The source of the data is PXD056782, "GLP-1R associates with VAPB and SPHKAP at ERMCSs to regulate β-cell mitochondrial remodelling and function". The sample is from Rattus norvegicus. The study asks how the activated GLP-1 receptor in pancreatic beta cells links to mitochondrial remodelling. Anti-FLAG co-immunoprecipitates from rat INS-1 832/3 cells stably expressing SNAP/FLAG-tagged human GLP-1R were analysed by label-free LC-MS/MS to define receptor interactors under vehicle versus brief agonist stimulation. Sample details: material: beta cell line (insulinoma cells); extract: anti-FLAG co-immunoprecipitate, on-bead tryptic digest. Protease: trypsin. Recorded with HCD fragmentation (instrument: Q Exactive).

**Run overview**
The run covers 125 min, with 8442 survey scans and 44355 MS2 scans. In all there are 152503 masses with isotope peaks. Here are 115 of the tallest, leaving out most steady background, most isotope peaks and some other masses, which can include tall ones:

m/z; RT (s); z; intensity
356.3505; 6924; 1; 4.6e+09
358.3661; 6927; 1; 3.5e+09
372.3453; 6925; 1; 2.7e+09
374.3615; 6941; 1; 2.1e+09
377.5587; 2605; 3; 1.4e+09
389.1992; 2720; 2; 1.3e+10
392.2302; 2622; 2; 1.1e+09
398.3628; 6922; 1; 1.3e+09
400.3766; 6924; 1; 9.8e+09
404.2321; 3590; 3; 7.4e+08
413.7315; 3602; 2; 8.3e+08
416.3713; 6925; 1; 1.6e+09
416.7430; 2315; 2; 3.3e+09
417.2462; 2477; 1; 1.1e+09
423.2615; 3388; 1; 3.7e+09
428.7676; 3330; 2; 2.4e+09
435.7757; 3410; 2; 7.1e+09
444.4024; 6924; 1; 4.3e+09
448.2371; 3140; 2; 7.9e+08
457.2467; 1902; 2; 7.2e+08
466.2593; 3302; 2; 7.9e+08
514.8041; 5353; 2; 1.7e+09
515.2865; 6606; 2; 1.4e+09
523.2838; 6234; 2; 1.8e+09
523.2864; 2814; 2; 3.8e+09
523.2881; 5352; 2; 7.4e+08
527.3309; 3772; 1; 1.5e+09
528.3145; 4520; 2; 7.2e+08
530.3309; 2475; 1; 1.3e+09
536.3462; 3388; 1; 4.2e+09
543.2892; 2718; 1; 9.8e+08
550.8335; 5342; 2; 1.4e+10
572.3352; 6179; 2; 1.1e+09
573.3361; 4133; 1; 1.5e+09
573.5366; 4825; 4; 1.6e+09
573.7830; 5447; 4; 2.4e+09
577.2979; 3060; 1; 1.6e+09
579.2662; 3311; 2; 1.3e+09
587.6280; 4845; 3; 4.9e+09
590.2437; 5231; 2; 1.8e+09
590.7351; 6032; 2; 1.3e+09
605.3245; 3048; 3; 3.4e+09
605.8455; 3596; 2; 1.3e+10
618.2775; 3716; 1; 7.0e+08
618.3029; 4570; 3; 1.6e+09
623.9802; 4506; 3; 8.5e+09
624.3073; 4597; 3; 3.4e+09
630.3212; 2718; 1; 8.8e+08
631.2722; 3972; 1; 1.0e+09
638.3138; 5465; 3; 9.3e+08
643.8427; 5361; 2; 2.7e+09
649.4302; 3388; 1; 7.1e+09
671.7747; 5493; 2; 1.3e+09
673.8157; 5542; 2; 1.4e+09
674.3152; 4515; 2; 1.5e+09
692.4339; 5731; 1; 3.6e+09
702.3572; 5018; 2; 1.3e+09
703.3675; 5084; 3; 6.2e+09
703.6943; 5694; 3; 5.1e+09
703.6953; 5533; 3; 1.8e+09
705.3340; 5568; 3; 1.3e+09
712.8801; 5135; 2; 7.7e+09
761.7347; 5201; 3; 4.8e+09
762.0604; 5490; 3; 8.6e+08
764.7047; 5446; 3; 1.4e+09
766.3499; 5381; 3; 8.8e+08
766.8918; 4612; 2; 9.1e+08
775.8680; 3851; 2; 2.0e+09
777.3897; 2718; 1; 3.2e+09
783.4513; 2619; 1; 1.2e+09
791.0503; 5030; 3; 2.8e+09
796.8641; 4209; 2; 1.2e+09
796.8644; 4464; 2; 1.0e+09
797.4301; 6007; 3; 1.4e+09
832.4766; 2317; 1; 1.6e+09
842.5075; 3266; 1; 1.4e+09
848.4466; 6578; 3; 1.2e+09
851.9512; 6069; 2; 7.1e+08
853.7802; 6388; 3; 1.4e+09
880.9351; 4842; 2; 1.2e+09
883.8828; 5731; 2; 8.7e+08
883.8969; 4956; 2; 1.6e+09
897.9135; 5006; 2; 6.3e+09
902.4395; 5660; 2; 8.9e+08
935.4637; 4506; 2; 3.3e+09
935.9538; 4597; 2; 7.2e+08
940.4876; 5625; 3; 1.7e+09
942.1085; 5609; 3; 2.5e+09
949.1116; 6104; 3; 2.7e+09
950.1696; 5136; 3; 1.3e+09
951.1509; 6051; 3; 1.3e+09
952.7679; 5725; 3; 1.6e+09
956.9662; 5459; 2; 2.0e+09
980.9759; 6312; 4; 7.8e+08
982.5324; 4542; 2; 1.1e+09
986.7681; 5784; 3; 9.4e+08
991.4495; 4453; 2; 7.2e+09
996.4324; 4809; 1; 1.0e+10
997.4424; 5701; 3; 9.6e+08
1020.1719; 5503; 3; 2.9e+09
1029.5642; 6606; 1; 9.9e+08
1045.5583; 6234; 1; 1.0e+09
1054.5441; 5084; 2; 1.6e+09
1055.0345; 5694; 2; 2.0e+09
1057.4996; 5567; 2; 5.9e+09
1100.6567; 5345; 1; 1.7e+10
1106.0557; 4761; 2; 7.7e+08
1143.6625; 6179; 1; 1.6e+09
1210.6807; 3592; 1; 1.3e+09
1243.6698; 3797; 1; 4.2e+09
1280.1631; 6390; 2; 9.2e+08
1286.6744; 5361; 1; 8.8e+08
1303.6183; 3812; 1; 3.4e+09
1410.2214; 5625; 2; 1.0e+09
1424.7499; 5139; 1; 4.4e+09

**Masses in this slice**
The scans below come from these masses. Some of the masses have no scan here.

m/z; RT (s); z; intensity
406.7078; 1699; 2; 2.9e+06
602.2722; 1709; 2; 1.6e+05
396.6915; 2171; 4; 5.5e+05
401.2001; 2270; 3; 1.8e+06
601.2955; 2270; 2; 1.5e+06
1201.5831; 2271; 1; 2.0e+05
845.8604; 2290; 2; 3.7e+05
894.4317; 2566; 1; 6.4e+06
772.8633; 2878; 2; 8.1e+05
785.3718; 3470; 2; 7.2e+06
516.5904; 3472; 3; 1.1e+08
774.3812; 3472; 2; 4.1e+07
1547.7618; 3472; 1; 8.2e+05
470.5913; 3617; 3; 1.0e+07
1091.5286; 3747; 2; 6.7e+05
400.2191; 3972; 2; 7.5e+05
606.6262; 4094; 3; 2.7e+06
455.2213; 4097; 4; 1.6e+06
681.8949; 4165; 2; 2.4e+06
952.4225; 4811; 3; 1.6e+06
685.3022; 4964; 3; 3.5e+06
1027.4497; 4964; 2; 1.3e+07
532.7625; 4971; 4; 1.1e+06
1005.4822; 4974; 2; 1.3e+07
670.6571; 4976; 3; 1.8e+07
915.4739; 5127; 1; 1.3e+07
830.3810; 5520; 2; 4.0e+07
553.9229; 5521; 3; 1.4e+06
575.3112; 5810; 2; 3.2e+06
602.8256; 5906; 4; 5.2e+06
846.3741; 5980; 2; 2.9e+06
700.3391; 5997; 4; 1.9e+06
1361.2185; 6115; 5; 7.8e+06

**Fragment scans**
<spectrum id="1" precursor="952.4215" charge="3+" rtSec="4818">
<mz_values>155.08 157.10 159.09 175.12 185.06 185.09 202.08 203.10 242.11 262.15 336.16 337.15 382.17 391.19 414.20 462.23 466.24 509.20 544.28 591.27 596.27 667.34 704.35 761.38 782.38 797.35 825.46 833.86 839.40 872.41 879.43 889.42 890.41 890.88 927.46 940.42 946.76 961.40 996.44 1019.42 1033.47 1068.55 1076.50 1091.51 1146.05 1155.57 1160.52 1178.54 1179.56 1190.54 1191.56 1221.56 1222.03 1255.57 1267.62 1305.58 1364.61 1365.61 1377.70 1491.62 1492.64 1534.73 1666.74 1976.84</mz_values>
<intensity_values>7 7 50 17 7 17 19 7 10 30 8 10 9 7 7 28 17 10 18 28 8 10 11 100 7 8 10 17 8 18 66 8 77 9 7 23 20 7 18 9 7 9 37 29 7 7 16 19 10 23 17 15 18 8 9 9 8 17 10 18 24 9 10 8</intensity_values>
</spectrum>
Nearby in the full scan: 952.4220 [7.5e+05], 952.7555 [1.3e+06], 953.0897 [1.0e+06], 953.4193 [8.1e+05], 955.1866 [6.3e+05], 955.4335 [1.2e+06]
ID: PSTQPRPDPDSWGEDNWEGLEAESR (99%)
Assigned peaks: a2 157.10; Imm-W 159.09; y1 175.12; b2 185.09; y2 262.15; y3 391.19; b4 414.20; y4 462.23; internal PRPD 466.24; y5 591.27; b6 667.34; y6 704.35; y7 761.38; y8-H2O 872.41; b8 879.43; y8 890.41; precursor-NH3³⁺ 946.76; y9 1076.50; b10 1091.51; b11-H2O 1160.52; b11 1178.54; y10 1190.54; y11 1305.58; b12 1364.61; y13 1491.62; y17 1976.84

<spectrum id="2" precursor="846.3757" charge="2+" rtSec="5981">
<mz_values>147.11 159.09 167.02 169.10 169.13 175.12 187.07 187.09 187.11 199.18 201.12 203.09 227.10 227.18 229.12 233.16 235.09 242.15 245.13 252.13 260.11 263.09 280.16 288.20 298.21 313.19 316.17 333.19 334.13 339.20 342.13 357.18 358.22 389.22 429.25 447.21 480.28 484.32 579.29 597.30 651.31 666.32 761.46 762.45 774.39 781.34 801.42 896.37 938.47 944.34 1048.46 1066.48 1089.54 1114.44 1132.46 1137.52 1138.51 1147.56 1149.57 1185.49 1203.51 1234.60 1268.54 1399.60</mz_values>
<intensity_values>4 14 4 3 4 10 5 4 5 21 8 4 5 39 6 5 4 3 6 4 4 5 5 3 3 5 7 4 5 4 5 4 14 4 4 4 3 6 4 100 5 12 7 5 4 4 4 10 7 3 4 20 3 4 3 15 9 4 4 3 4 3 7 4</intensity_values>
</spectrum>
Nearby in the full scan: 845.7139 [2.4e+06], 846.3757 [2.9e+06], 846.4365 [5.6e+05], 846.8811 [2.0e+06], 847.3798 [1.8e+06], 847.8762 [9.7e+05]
ID: LLMMAGIDDC[+31.9898]YTSAR (85%)
Assigned peaks: y1 175.12; a2 199.18; internal ID-CO 201.12; internal MA 203.09; b2 227.18; internal ID 229.12; internal MM-CO 235.09; internal AGI 242.15; internal LM 245.13; internal MAG 260.11; internal MM 263.09; y3 333.19; internal MMA 334.13; internal AGID 357.18; b3 358.22; internal LMMA 447.21; y5-H2O 579.29; y5 597.30; y8-H2O 944.34; y10-H2O 1114.44; y10 1132.46; y11-H2O 1185.49

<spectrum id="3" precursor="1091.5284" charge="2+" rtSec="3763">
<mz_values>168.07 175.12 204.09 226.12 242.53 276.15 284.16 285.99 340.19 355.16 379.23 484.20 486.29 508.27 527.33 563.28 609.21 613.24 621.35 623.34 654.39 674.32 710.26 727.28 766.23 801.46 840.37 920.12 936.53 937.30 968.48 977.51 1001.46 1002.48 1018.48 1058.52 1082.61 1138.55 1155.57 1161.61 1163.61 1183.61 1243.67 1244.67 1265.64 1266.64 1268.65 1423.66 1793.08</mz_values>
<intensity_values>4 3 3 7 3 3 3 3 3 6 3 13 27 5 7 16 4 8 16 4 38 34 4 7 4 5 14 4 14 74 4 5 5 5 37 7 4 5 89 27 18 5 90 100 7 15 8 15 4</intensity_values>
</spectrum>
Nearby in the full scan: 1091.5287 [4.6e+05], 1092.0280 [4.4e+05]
ID: SVPQEEENLPPSSLPSNNSR isolated at M+1 (75%)
Assigned peaks: y1 175.12; b3 284.16; y6 674.32; y10 1058.52; y11-NH3 1138.55; y11 1155.57; y12 1268.65

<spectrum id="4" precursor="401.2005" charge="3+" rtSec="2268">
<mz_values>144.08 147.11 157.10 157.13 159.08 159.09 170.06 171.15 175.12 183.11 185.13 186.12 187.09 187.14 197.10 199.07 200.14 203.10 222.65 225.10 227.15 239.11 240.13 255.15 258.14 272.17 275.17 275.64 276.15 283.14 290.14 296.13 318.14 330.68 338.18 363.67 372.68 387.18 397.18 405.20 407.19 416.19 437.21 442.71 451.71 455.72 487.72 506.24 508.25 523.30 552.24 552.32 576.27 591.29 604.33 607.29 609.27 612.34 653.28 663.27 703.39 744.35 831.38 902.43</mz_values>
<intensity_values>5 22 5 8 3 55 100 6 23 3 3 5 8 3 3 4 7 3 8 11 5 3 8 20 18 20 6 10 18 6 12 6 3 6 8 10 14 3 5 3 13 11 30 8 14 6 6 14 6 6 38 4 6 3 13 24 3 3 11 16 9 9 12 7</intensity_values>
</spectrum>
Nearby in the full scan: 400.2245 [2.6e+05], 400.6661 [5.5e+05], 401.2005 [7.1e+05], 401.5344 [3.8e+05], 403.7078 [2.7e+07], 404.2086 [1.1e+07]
ID: WIASHTTEEK (99%)
Assigned peaks: y1 147.11; Imm-W 159.09; y3²⁺ 203.10; y2-H2O 258.14; a2 272.17; y2 276.15; internal ASH 296.13; y6-H2O²⁺ 363.67; y6²⁺ 372.68; y3-H2O 387.18; internal ASHT 397.18; y3 405.20; y7-H2O²⁺ 407.19; y7²⁺ 416.19; y8-H2O²⁺ 442.71; y8²⁺ 451.71; y4 506.24; y9²⁺ 508.25; y5 607.29; y6 744.35; y7 831.38; y8 902.43

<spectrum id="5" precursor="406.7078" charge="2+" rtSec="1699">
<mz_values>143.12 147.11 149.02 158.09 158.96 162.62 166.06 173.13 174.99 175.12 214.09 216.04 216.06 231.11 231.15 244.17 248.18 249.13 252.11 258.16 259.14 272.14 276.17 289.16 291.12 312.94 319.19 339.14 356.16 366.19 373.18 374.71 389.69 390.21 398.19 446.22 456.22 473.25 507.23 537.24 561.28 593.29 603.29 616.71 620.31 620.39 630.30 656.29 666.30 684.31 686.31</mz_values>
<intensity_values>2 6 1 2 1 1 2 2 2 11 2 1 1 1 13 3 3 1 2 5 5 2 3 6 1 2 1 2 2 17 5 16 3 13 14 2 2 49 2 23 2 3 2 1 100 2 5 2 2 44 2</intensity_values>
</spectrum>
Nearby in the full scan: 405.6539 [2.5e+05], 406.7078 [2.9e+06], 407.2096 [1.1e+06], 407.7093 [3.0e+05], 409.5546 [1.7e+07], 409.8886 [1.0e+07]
ID: KFCASTR (35%)
Assigned peaks: y1-NH3 158.09; y1 175.12; a2 248.18; b2-H2O 258.16; b2-NH3 259.14; b2 276.17; precursor-NH3²⁺ 398.19; b5 537.24; y6-H2O 666.30; y6 684.31

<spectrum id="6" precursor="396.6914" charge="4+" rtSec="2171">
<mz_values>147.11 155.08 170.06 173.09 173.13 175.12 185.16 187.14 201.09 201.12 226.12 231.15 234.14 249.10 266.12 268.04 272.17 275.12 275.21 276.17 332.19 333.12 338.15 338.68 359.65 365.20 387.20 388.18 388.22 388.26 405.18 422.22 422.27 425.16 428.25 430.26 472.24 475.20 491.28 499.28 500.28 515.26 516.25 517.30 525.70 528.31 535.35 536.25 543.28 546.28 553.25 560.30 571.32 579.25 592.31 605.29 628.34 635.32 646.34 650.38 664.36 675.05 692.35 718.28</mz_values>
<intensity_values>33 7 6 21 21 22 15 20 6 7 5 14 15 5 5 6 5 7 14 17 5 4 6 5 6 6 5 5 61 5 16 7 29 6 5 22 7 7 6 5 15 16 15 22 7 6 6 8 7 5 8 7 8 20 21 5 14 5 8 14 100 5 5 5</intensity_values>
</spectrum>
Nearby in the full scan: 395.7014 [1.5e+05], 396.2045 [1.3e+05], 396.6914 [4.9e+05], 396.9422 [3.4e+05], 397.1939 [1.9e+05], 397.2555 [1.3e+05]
ID: AEHHQDSEDLFKK (99%)
Assigned peaks: y1 147.11; a2 173.09; b2 201.09; y2 275.21; b3 338.15; b6²⁺ 359.65; y3 422.27; b4 475.20; y4 535.35; y9-H2O²⁺ 546.28; y5 650.38; b6 718.28

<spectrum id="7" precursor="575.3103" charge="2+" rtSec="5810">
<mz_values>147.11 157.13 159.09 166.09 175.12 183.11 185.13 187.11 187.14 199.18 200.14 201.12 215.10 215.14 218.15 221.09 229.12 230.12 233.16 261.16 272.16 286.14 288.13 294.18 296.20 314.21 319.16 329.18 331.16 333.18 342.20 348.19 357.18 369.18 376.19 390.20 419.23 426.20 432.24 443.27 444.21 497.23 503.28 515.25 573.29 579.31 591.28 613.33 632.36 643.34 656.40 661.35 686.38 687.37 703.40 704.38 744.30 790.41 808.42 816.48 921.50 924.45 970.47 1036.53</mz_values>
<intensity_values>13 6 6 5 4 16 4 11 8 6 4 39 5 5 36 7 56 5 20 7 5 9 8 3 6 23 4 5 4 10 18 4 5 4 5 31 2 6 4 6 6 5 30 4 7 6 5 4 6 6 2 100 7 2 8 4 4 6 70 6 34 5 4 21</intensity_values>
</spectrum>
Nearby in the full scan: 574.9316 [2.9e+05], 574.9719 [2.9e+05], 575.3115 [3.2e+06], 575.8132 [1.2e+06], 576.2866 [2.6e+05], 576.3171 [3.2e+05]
ID: LDLFSALGDAK (99%)
Assigned peaks: y1 147.11; internal AL-CO 157.13; internal AL 185.13; y2-H2O 200.14; a2 201.12; y2 218.15; b2 229.12; internal LF-CO 233.16; internal LF 261.16; internal SAL 272.16; internal LGD 286.14; a3 314.21; internal SALG 329.18; y3 333.18; b3 342.20; internal LFS 348.19; internal ALGD 357.18; internal DLF 376.19; y4 390.20; internal LFSA 419.23; y5 503.28; y7-H2O 643.34; y7 661.35; y8-H2O 790.41; y8 808.42; y9 921.50; y10 1036.53

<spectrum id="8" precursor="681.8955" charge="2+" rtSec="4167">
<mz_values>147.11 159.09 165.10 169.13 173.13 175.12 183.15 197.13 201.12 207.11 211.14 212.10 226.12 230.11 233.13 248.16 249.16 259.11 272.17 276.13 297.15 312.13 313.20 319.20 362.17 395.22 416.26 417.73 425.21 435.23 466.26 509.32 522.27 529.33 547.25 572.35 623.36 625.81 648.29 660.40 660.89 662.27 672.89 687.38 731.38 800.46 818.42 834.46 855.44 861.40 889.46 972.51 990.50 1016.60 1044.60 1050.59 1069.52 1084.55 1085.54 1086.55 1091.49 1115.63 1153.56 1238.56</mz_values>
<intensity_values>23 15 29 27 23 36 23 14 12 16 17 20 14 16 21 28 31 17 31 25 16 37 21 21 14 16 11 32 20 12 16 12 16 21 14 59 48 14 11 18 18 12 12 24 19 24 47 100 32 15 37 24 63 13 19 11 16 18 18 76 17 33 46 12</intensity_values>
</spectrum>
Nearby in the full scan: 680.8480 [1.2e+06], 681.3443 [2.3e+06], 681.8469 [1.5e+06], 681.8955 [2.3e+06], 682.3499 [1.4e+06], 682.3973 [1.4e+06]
ID: [+43.0058]-LRPVNPNPLATK (60%)
Assigned peaks: y1 147.11; y2 248.16; b2 313.20; y3 319.20; b7²⁺ 417.73; internal VNPN 425.21; b8²⁺ 466.26; b4 509.32; internal PVNPN 522.27; y5 529.33; b5 623.36; precursor-H2O²⁺ 672.89; b7 834.46; a9 1016.60; b9 1044.60; y10 1050.59; b10 1115.63

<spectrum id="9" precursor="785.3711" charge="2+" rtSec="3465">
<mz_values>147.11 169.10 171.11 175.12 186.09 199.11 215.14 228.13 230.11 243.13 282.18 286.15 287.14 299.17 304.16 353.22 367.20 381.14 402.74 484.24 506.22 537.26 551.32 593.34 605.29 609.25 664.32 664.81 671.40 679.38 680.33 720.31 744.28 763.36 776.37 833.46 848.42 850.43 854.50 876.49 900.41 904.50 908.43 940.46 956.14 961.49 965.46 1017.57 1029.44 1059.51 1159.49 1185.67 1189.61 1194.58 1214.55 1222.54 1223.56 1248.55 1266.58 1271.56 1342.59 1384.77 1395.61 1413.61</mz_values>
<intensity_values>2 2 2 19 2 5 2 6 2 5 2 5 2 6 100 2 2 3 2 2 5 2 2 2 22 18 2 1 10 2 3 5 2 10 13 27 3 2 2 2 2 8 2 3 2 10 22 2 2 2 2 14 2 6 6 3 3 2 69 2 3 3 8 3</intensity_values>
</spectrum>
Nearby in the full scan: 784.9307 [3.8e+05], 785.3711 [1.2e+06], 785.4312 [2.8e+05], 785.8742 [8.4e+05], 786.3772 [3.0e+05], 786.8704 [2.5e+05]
ID: TGAELDIKDVSDER, carrying a sodium ion in place of a proton (+21.982 Da) at an undetermined site (90%)
Assigned peaks: y1 175.12; b3 230.11; y2-H2O 286.15; y2-NH3 287.14; y2 304.16; b4 381.14; y4 506.22; y5 605.29; b6 609.25; y6 720.31; precursor-H2O²⁺ 776.37; b8 850.43; y8 961.49; b9 965.46; y10 1189.61; b12 1266.58; b13 1395.61

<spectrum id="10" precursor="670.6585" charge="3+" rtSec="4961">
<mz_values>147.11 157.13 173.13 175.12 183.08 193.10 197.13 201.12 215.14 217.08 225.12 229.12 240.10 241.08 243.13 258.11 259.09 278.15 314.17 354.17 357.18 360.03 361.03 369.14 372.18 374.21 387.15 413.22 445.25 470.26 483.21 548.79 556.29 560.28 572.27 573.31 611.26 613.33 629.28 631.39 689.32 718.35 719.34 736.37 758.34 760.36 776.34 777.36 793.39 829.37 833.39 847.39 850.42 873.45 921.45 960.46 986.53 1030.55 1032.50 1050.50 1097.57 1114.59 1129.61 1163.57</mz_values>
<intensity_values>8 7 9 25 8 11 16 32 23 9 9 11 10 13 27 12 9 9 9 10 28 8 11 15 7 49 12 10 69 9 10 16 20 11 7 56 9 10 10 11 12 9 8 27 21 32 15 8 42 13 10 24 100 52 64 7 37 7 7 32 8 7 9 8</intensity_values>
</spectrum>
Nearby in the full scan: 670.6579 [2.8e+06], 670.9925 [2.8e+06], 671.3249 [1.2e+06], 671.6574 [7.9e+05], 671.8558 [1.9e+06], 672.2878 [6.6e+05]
ID: ELEEQFALEAGGYQAGAAR (99%)
Assigned peaks: y1 175.12; a2 215.14; b2-H2O 225.12; internal EQ-H2O 240.10; b2 243.13; internal EQ 258.11; internal ALE 314.17; b3-H2O 354.17; b3 372.18; y4 374.21; y5 445.25; b4-H2O 483.21; y6-NH3 556.29; y6 573.31; b5-H2O 611.26; b5 629.28; y7-NH3 719.34; y7 736.37; b6-H2O 758.34; b6 776.34; y8 793.39; b7-H2O 829.37; y9-NH3 833.39; b7 847.39; y9 850.42; y10 921.45; b8 960.46; y11 1050.50; y12 1163.57

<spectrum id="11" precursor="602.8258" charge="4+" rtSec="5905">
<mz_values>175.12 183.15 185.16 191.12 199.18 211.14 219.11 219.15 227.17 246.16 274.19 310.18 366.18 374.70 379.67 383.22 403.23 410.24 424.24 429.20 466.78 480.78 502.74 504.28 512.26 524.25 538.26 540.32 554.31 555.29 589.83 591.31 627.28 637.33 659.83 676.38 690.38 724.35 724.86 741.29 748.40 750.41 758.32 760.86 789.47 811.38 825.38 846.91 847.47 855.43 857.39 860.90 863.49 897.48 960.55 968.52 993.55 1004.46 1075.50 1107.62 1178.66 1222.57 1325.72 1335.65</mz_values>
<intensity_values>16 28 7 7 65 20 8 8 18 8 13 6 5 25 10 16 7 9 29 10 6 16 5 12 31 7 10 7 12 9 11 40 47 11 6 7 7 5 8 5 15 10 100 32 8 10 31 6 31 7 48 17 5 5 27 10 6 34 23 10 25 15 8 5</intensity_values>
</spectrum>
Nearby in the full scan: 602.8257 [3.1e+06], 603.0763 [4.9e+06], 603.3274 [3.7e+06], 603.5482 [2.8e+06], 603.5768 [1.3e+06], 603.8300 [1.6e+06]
ID: LIPLLGTHEVIFAFVMDEHAR (99%)
Assigned peaks: y1 175.12; internal IP-CO 183.15; internal FA-CO 191.12; a2 199.18; internal IP 211.14; internal FA 219.11; b2 227.17; y2 246.16; internal FAF 366.18; y6²⁺ 379.67; y3 383.22; y7²⁺ 429.20; y8²⁺ 502.74; y4 512.26; y5 627.28; y6-NH3 741.29; y6 758.32; y7 857.39; y8 1004.46; y9 1075.50; y10 1222.57; y11 1335.65

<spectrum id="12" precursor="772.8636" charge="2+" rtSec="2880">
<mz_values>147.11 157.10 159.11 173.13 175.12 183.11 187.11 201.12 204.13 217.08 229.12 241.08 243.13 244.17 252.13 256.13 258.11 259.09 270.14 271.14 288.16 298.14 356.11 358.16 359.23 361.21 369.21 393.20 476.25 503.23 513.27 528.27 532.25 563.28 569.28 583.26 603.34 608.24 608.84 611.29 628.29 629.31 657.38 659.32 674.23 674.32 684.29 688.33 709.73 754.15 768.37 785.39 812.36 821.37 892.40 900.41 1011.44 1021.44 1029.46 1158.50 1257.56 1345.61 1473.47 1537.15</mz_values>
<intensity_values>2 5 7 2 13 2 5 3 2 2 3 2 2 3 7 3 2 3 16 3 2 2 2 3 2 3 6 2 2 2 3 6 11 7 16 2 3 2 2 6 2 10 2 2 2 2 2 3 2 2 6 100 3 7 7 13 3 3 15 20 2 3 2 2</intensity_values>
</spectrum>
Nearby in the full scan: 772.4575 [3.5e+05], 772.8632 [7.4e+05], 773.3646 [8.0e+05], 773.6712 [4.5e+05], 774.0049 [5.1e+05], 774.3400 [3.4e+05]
ID: LSSVEEDPGVNQDR (99%)
Assigned peaks: internal GV 157.10; internal SV-CO 159.11; a2 173.13; y1 175.12; b2-H2O 183.11; internal SV 187.11; b2 201.12; internal VE 229.12; internal EE-H2O 241.08; internal EE 259.09; b3-H2O 270.14; b3 288.16; internal VEE 358.16; b4-H2O 369.21; y7²⁺ 393.20; y4 532.25; y6 688.33; y7-NH3 768.37; y7 785.39; y8 900.41; y9-H2O 1011.44; y9 1029.46; y10 1158.50; y11 1257.56

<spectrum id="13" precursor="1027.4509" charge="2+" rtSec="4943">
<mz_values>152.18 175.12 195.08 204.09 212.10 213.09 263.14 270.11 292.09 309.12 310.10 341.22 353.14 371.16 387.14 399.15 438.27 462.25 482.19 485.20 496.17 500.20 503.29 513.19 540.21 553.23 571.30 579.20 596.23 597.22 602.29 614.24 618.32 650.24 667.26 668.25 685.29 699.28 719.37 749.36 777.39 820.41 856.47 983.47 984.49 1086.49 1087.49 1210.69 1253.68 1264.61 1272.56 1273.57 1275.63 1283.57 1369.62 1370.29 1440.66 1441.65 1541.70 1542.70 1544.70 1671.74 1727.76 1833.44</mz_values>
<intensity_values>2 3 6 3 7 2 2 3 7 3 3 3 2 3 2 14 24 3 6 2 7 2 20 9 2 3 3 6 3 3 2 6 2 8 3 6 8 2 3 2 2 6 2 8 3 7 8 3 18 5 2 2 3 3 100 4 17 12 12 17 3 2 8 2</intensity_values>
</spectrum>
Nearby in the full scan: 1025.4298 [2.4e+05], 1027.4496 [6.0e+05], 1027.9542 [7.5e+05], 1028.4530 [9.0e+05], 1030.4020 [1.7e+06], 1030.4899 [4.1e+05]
ID: NPDGETAPWCYTTDSQLR (99%)
Assigned peaks: y1 175.12; b2-NH3 195.08; b2 212.10; internal PD 213.09; internal PDG 270.11; b3-H2O 309.12; b3-NH3 310.10; internal PDGE 399.15; a5 485.20; b5-NH3 496.17; internal PDGET 500.20; y4 503.29; b5 513.19; b6-H2O 596.23; b6-NH3 597.22; b6 614.24; y5 618.32; b7-H2O 667.26; b7-NH3 668.25; b7 685.29; y6 719.37; y7 820.41; y8 983.47; y9 1086.49; y9 M+1 1087.49; y10 1272.56; y10 M+1 1273.57; y11 1369.62; y12 1440.66; y13 1541.70; y13 M+1 1542.70; y15 1727.76

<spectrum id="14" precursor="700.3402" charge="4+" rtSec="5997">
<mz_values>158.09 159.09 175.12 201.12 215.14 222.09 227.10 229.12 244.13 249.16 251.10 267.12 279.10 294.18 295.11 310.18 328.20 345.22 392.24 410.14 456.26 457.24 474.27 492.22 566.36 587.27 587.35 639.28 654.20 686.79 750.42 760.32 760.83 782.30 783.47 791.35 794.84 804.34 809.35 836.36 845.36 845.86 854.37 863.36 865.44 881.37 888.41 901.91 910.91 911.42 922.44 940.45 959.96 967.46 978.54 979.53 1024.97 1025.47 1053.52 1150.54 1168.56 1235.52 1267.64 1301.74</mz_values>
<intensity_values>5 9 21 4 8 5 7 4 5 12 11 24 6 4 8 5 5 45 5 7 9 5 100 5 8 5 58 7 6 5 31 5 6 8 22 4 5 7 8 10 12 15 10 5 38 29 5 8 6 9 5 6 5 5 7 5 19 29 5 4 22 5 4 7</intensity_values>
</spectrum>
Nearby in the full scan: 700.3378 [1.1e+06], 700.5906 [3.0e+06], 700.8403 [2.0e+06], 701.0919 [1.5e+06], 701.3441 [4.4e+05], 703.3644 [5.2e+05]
ID: MYDEDKVPEQHFSTLLDYLEGLR (99%)
Assigned peaks: y1-NH3 158.09; y1 175.12; internal LD-CO 201.12; internal TL 215.14; internal PE 227.10; internal LD 229.12; internal DK 244.13; internal YD-CO 251.10; a2 267.12; internal YD 279.10; y5²⁺ 294.18; b2 295.11; y3-NH3 328.20; y3 345.22; b3 410.14; y4-H2O 456.26; y4-NH3 457.24; y4 474.27; internal PEQH 492.22; y5 587.35; internal PEQHF 639.28; b5 654.20; b11²⁺ 686.79; y6 750.42; b12²⁺ 760.32; b12²⁺ M+1 760.83; b6 782.30; b13-H2O²⁺ 794.84; b14-H2O²⁺ 845.36; b14-NH3²⁺ 845.86; b14²⁺ 854.37; b7-H2O 863.36; y7 865.44; b7 881.37; b15-H2O²⁺ 901.91; b15²⁺ 910.91; b16²⁺ 967.46; b17²⁺ 1024.97; b17²⁺ M+1 1025.47; b10 1235.52

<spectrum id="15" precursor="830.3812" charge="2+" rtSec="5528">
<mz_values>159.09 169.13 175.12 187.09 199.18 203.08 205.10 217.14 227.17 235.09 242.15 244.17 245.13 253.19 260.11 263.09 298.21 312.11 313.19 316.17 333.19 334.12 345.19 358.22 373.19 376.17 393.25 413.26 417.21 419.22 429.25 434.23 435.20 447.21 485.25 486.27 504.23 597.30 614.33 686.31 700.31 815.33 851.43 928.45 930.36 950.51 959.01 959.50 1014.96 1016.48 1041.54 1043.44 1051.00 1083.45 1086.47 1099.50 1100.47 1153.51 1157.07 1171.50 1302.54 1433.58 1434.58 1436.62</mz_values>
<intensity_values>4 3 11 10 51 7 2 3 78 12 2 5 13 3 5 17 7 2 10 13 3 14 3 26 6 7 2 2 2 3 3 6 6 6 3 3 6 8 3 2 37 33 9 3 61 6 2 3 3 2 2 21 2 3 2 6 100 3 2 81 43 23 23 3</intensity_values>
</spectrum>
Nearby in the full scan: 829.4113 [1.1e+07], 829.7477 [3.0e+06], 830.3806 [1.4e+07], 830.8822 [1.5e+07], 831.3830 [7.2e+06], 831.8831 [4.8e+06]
Against scan 2, this peptide measures about 31.99 Da lighter. Shared peaks include scan 2's b2, b3, y1, y3 and y5. Moved by the same mass: that scan's y10 to 1100.47.
ID: LLMMAGIDDCYTSAR (99%)
Assigned peaks: y1 175.12; a2 199.18; internal MA 203.08; internal LM-CO 217.14; b2 227.17; internal MM-CO 235.09; internal AGI 242.15; internal LM 245.13; internal MAG 260.11; internal MM 263.09; y3 333.19; internal MMA 334.12; b3 358.22; internal MAGI 373.19; internal LMM 376.17; y4-NH3 417.21; y4 434.23; internal LMMA 447.21; y5 597.30; y6 700.31; y7 815.33; y8 930.36; y9 1043.44; y10 1100.47; y11 1171.50; y12 1302.54; y13 1433.58; y13 M+1 1434.58

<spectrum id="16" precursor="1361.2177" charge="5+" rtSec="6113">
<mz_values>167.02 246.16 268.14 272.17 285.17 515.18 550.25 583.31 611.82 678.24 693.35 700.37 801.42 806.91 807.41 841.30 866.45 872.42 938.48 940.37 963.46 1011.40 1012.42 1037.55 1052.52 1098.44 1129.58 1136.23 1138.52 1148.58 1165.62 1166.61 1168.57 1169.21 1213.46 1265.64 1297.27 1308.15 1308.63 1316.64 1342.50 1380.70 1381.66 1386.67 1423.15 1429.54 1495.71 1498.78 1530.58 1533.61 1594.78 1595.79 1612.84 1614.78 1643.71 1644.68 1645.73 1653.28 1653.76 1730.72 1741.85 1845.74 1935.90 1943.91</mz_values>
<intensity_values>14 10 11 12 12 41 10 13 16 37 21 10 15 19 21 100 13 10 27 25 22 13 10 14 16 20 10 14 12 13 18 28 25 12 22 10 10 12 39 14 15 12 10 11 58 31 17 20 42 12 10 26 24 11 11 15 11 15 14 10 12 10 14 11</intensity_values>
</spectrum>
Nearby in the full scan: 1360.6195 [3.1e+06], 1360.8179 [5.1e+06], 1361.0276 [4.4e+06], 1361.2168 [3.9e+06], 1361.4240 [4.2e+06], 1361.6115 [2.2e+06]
ID: no confident match

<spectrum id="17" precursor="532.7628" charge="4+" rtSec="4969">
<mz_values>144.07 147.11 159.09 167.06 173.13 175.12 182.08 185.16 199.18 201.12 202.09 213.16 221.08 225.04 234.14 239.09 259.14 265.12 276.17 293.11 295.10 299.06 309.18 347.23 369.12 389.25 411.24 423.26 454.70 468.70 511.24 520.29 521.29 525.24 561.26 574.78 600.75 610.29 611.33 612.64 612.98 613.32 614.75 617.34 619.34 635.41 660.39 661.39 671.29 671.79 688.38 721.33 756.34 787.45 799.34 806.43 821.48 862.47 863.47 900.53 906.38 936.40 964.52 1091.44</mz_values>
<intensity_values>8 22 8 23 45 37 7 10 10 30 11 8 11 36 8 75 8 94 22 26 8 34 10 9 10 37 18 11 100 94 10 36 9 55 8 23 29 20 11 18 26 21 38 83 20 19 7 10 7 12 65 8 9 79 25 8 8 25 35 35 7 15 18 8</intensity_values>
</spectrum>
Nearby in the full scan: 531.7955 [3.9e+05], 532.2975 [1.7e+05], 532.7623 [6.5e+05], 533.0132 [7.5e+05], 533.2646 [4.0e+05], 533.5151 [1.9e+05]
ID: YEPDRDEWHLVAPMLTR (99%)
Assigned peaks: Imm-W 159.09; y1 175.12; y2-NH3 259.14; a2 265.12; y2 276.17; b2 293.11; y5²⁺ 309.18; y3 389.25; y4 520.29; y15³⁺ 612.64; y15³⁺ M+1 612.98; b9²⁺ 614.75; y5 617.34; b10²⁺ 671.29; b10²⁺ M+1 671.79; y6 688.38; b12²⁺ 756.34; y7 787.45; internal PDRDEW 799.34; y8 900.53; b8 1091.44

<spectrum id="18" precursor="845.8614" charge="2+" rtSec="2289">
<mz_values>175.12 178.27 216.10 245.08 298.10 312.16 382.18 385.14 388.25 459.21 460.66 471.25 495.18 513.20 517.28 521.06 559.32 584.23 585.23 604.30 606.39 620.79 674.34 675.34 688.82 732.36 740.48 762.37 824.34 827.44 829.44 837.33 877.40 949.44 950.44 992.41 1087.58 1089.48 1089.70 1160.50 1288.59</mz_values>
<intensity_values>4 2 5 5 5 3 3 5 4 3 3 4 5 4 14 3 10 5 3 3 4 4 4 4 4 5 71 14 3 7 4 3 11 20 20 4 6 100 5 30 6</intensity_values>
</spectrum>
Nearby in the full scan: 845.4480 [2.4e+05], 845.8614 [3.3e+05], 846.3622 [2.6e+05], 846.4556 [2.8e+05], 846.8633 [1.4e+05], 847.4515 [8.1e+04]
ID: EDASQAPDDSASPTGSR (99%)
Assigned peaks: y1 175.12; internal SQ 216.10; b2 245.08; b3-H2O 298.10; b4-H2O 385.14; b5-H2O 513.20; y5 517.28; b6-H2O 584.23; b6-NH3 585.23; y6 604.30; y7 675.34; y8 762.37; y9 877.40; y10 992.41; y11 1089.48; y12 1160.50; y13 1288.59

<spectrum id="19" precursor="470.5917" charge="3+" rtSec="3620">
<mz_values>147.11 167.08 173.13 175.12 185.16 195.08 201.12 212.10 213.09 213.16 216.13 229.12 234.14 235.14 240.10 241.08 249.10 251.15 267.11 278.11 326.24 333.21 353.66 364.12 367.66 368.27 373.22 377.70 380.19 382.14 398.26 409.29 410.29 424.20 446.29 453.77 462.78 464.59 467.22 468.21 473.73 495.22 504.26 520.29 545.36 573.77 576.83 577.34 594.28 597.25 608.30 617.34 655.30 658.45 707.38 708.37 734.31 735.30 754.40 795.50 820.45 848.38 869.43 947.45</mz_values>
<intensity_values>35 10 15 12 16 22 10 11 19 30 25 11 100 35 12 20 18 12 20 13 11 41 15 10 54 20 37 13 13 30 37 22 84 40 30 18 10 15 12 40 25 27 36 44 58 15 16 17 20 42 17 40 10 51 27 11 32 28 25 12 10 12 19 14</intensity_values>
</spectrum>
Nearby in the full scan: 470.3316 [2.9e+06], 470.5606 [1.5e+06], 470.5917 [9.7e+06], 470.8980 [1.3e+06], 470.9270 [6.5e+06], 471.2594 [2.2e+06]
ID: QELDEHIVIVSK (99%)
Assigned peaks: y1 147.11; internal IV-CO 185.16; internal LD-CO 201.12; internal IV 213.16; y2-H2O 216.13; internal LD 229.12; y2 234.14; b2-H2O 240.10; b2-NH3 241.08; internal EH-H2O 249.10; internal HI 251.15; internal EH 267.11; internal IVI 326.24; y3 333.21; internal DEH-H2O 364.12; b6-H2O²⁺ 367.66; internal EHI 380.19; internal DEH 382.14; y7²⁺ 398.26; b7-H2O²⁺ 424.20; y4 446.29; y8-H2O²⁺ 453.77; y8²⁺ 462.78; precursor-H2O³⁺ 464.59; b4-H2O 468.21; b8-H2O²⁺ 473.73; internal LDEH 495.22; y9²⁺ 520.29; y5 545.36; y10²⁺ 576.83; y10²⁺ M+1 577.34; b5-H2O 597.25; y6 658.45; b6-H2O 734.31; y7 795.50; b7-NH3 848.38; b8-NH3 947.45

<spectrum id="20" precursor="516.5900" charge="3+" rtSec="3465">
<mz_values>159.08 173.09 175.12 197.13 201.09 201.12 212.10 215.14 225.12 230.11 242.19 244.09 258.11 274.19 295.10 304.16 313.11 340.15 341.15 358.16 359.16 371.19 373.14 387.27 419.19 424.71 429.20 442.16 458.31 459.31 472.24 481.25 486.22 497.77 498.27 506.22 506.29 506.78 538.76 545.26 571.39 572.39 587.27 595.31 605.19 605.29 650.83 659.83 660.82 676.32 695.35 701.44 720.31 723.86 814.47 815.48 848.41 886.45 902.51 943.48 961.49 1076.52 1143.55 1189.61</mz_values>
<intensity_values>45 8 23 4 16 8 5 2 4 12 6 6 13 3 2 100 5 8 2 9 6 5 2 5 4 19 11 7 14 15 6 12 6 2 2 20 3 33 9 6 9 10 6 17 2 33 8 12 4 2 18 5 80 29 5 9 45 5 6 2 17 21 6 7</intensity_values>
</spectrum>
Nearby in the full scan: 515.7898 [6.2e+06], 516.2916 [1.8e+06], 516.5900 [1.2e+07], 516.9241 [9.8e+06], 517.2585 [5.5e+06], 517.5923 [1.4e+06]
Against scan 9, this peptide measures about 21.98 Da lighter. Shared peaks include that scan's b3, y1, y2, y4, y5, y6, y8 and y10. Moved by the same mass: that scan's b4 to 359.16, b6 to 587.27, b9 to 943.48.
ID: TGAELDIKDVSDER (99%)
Assigned peaks: b2 159.08; internal AE-CO 173.09; y1 175.12; internal AE 201.09; b3-H2O 212.10; b3 230.11; internal IK 242.19; internal GAE 258.11; y2 304.16; internal ELD-H2O 340.15; b4-H2O 341.15; internal ELD 358.16; b4 359.16; internal GAEL 371.19; y3 419.19; y7²⁺ 424.71; internal AELD 429.20; b5 472.24; y8²⁺ 481.25; y4 506.22; y9²⁺ 538.76; b6 587.27; y10²⁺ 595.31; y5 605.29; y11-H2O²⁺ 650.83; y11²⁺ 659.83; y12²⁺ 695.35; y6 720.31; y13²⁺ 723.86; y7 848.41; b9 943.48; y8 961.49; y9 1076.52; y10 1189.61

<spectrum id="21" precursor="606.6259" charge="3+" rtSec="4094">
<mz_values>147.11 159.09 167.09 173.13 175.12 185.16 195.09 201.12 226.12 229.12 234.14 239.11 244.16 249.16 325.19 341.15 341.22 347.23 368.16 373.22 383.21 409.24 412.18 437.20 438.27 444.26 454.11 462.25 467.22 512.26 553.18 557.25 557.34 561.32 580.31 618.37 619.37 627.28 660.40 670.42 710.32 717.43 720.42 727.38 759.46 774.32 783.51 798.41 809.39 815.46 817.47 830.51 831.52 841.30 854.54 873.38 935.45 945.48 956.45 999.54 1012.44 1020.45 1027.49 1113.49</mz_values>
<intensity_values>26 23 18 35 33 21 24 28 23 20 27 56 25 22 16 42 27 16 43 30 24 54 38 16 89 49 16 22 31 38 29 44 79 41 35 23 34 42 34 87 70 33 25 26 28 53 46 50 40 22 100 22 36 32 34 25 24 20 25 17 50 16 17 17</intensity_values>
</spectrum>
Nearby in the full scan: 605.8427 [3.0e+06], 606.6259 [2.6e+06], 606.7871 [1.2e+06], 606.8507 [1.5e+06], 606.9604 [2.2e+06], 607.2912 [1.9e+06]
Relative to scan 11, the neutral mass is about 590.42 Da lighter. Recurring here: scan 11's y1, y3, y4 and y5.
ID: THEVIFAFVM[+15.9949]DEHAR (99%)
Assigned peaks: y1 175.12; b2 239.11; b3 368.16; y3 383.21; y7²⁺ 437.20; b4 467.22; y4 512.26; b5 580.31; y5 627.28; y6-CH4SO 710.32; b6 727.38; y6 774.32; b7 798.41; y7-CH4SO 809.39; y7 873.38; b8 945.48; y8-CH4SO 956.45; y8 1020.45; y9-CH4SO 1027.49

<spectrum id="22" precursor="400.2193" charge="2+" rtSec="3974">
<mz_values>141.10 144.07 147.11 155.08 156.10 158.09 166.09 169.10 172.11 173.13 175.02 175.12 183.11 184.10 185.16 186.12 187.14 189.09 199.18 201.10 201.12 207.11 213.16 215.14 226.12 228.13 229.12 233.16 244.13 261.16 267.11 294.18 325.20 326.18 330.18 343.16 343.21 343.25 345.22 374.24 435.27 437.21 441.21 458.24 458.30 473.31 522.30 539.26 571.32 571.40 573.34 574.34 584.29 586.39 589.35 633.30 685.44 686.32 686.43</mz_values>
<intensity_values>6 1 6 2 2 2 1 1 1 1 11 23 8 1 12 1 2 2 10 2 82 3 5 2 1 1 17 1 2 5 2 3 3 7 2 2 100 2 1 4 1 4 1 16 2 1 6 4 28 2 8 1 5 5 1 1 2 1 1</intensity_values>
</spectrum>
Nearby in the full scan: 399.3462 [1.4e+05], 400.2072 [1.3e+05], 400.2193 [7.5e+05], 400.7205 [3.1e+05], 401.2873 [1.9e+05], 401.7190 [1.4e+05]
ID: DLLDPAR (85%)
Assigned peaks: internal PA-CO 141.10; y1-NH3 158.09; internal PA 169.10; y1 175.12; a2 201.12; b2 229.12; y3-H2O 325.20; y3-NH3 326.18; y3 343.21; y4-NH3 441.21; y4 458.24; y5 571.32

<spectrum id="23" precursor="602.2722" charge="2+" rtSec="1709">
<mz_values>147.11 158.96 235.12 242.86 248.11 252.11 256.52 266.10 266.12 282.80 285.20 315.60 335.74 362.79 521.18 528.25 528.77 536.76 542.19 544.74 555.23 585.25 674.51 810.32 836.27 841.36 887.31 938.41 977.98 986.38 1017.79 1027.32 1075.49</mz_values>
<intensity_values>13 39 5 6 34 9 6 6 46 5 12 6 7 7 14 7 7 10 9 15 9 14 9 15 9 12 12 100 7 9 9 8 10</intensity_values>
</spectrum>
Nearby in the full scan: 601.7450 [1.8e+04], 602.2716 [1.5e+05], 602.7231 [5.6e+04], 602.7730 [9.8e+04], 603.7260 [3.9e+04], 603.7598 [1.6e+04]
ID: GAHPSGGADDVAK + a sodium ion in place of a proton (+21.982 Da) (site open) (90%)
Assigned peaks: y1 147.11; internal HP 235.12; b3-H2O 248.11; b3 266.12; y9 841.36; b10 887.31; y10 938.41; b11 986.38; y11 1075.49

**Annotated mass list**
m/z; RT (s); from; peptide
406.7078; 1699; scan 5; KFCASTR (only a guess)
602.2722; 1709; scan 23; GAHPSGGADDVAK + a sodium ion in place of a proton (+21.982 Da) (site open)
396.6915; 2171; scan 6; AEHHQDSEDLFKK
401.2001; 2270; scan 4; WIASHTTEEK
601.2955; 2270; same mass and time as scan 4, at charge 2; WIASHTTEEK
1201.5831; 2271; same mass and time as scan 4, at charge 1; WIASHTTEEK
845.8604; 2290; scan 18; EDASQAPDDSASPTGSR
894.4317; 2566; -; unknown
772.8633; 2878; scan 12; LSSVEEDPGVNQDR
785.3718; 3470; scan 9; TGAELDIKDVSDER with a sodium ion in place of a proton (+21.982 Da) (unlocalised)
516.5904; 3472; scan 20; TGAELDIKDVSDER
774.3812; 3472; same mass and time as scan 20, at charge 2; TGAELDIKDVSDER
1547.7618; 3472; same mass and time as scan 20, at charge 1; TGAELDIKDVSDER
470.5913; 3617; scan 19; QELDEHIVIVSK
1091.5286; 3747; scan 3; SVPQEEENLPPSSLPSNNSR isolated at M+1 (uncertain)
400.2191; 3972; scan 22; DLLDPAR
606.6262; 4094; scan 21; THEVIFAFVM[+15.9949]DEHAR
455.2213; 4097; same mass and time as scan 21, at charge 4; THEVIFAFVM[+15.9949]DEHAR
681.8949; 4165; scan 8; [+43.0058]-LRPVNPNPLATK (uncertain)
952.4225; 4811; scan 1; PSTQPRPDPDSWGEDNWEGLEAESR
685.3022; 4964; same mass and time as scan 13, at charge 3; NPDGETAPWCYTTDSQLR
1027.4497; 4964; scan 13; NPDGETAPWCYTTDSQLR
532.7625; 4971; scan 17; YEPDRDEWHLVAPMLTR
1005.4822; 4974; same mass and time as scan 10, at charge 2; ELEEQFALEAGGYQAGAAR
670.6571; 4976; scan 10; ELEEQFALEAGGYQAGAAR
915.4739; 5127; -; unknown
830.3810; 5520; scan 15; LLMMAGIDDCYTSAR
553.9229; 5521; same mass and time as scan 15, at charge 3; LLMMAGIDDCYTSAR
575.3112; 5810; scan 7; LDLFSALGDAK
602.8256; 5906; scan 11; LIPLLGTHEVIFAFVMDEHAR
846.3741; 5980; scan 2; LLMMAGIDDC[+31.9898]YTSAR
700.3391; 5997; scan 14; MYDEDKVPEQHFSTLLDYLEGLR
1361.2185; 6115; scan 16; unknown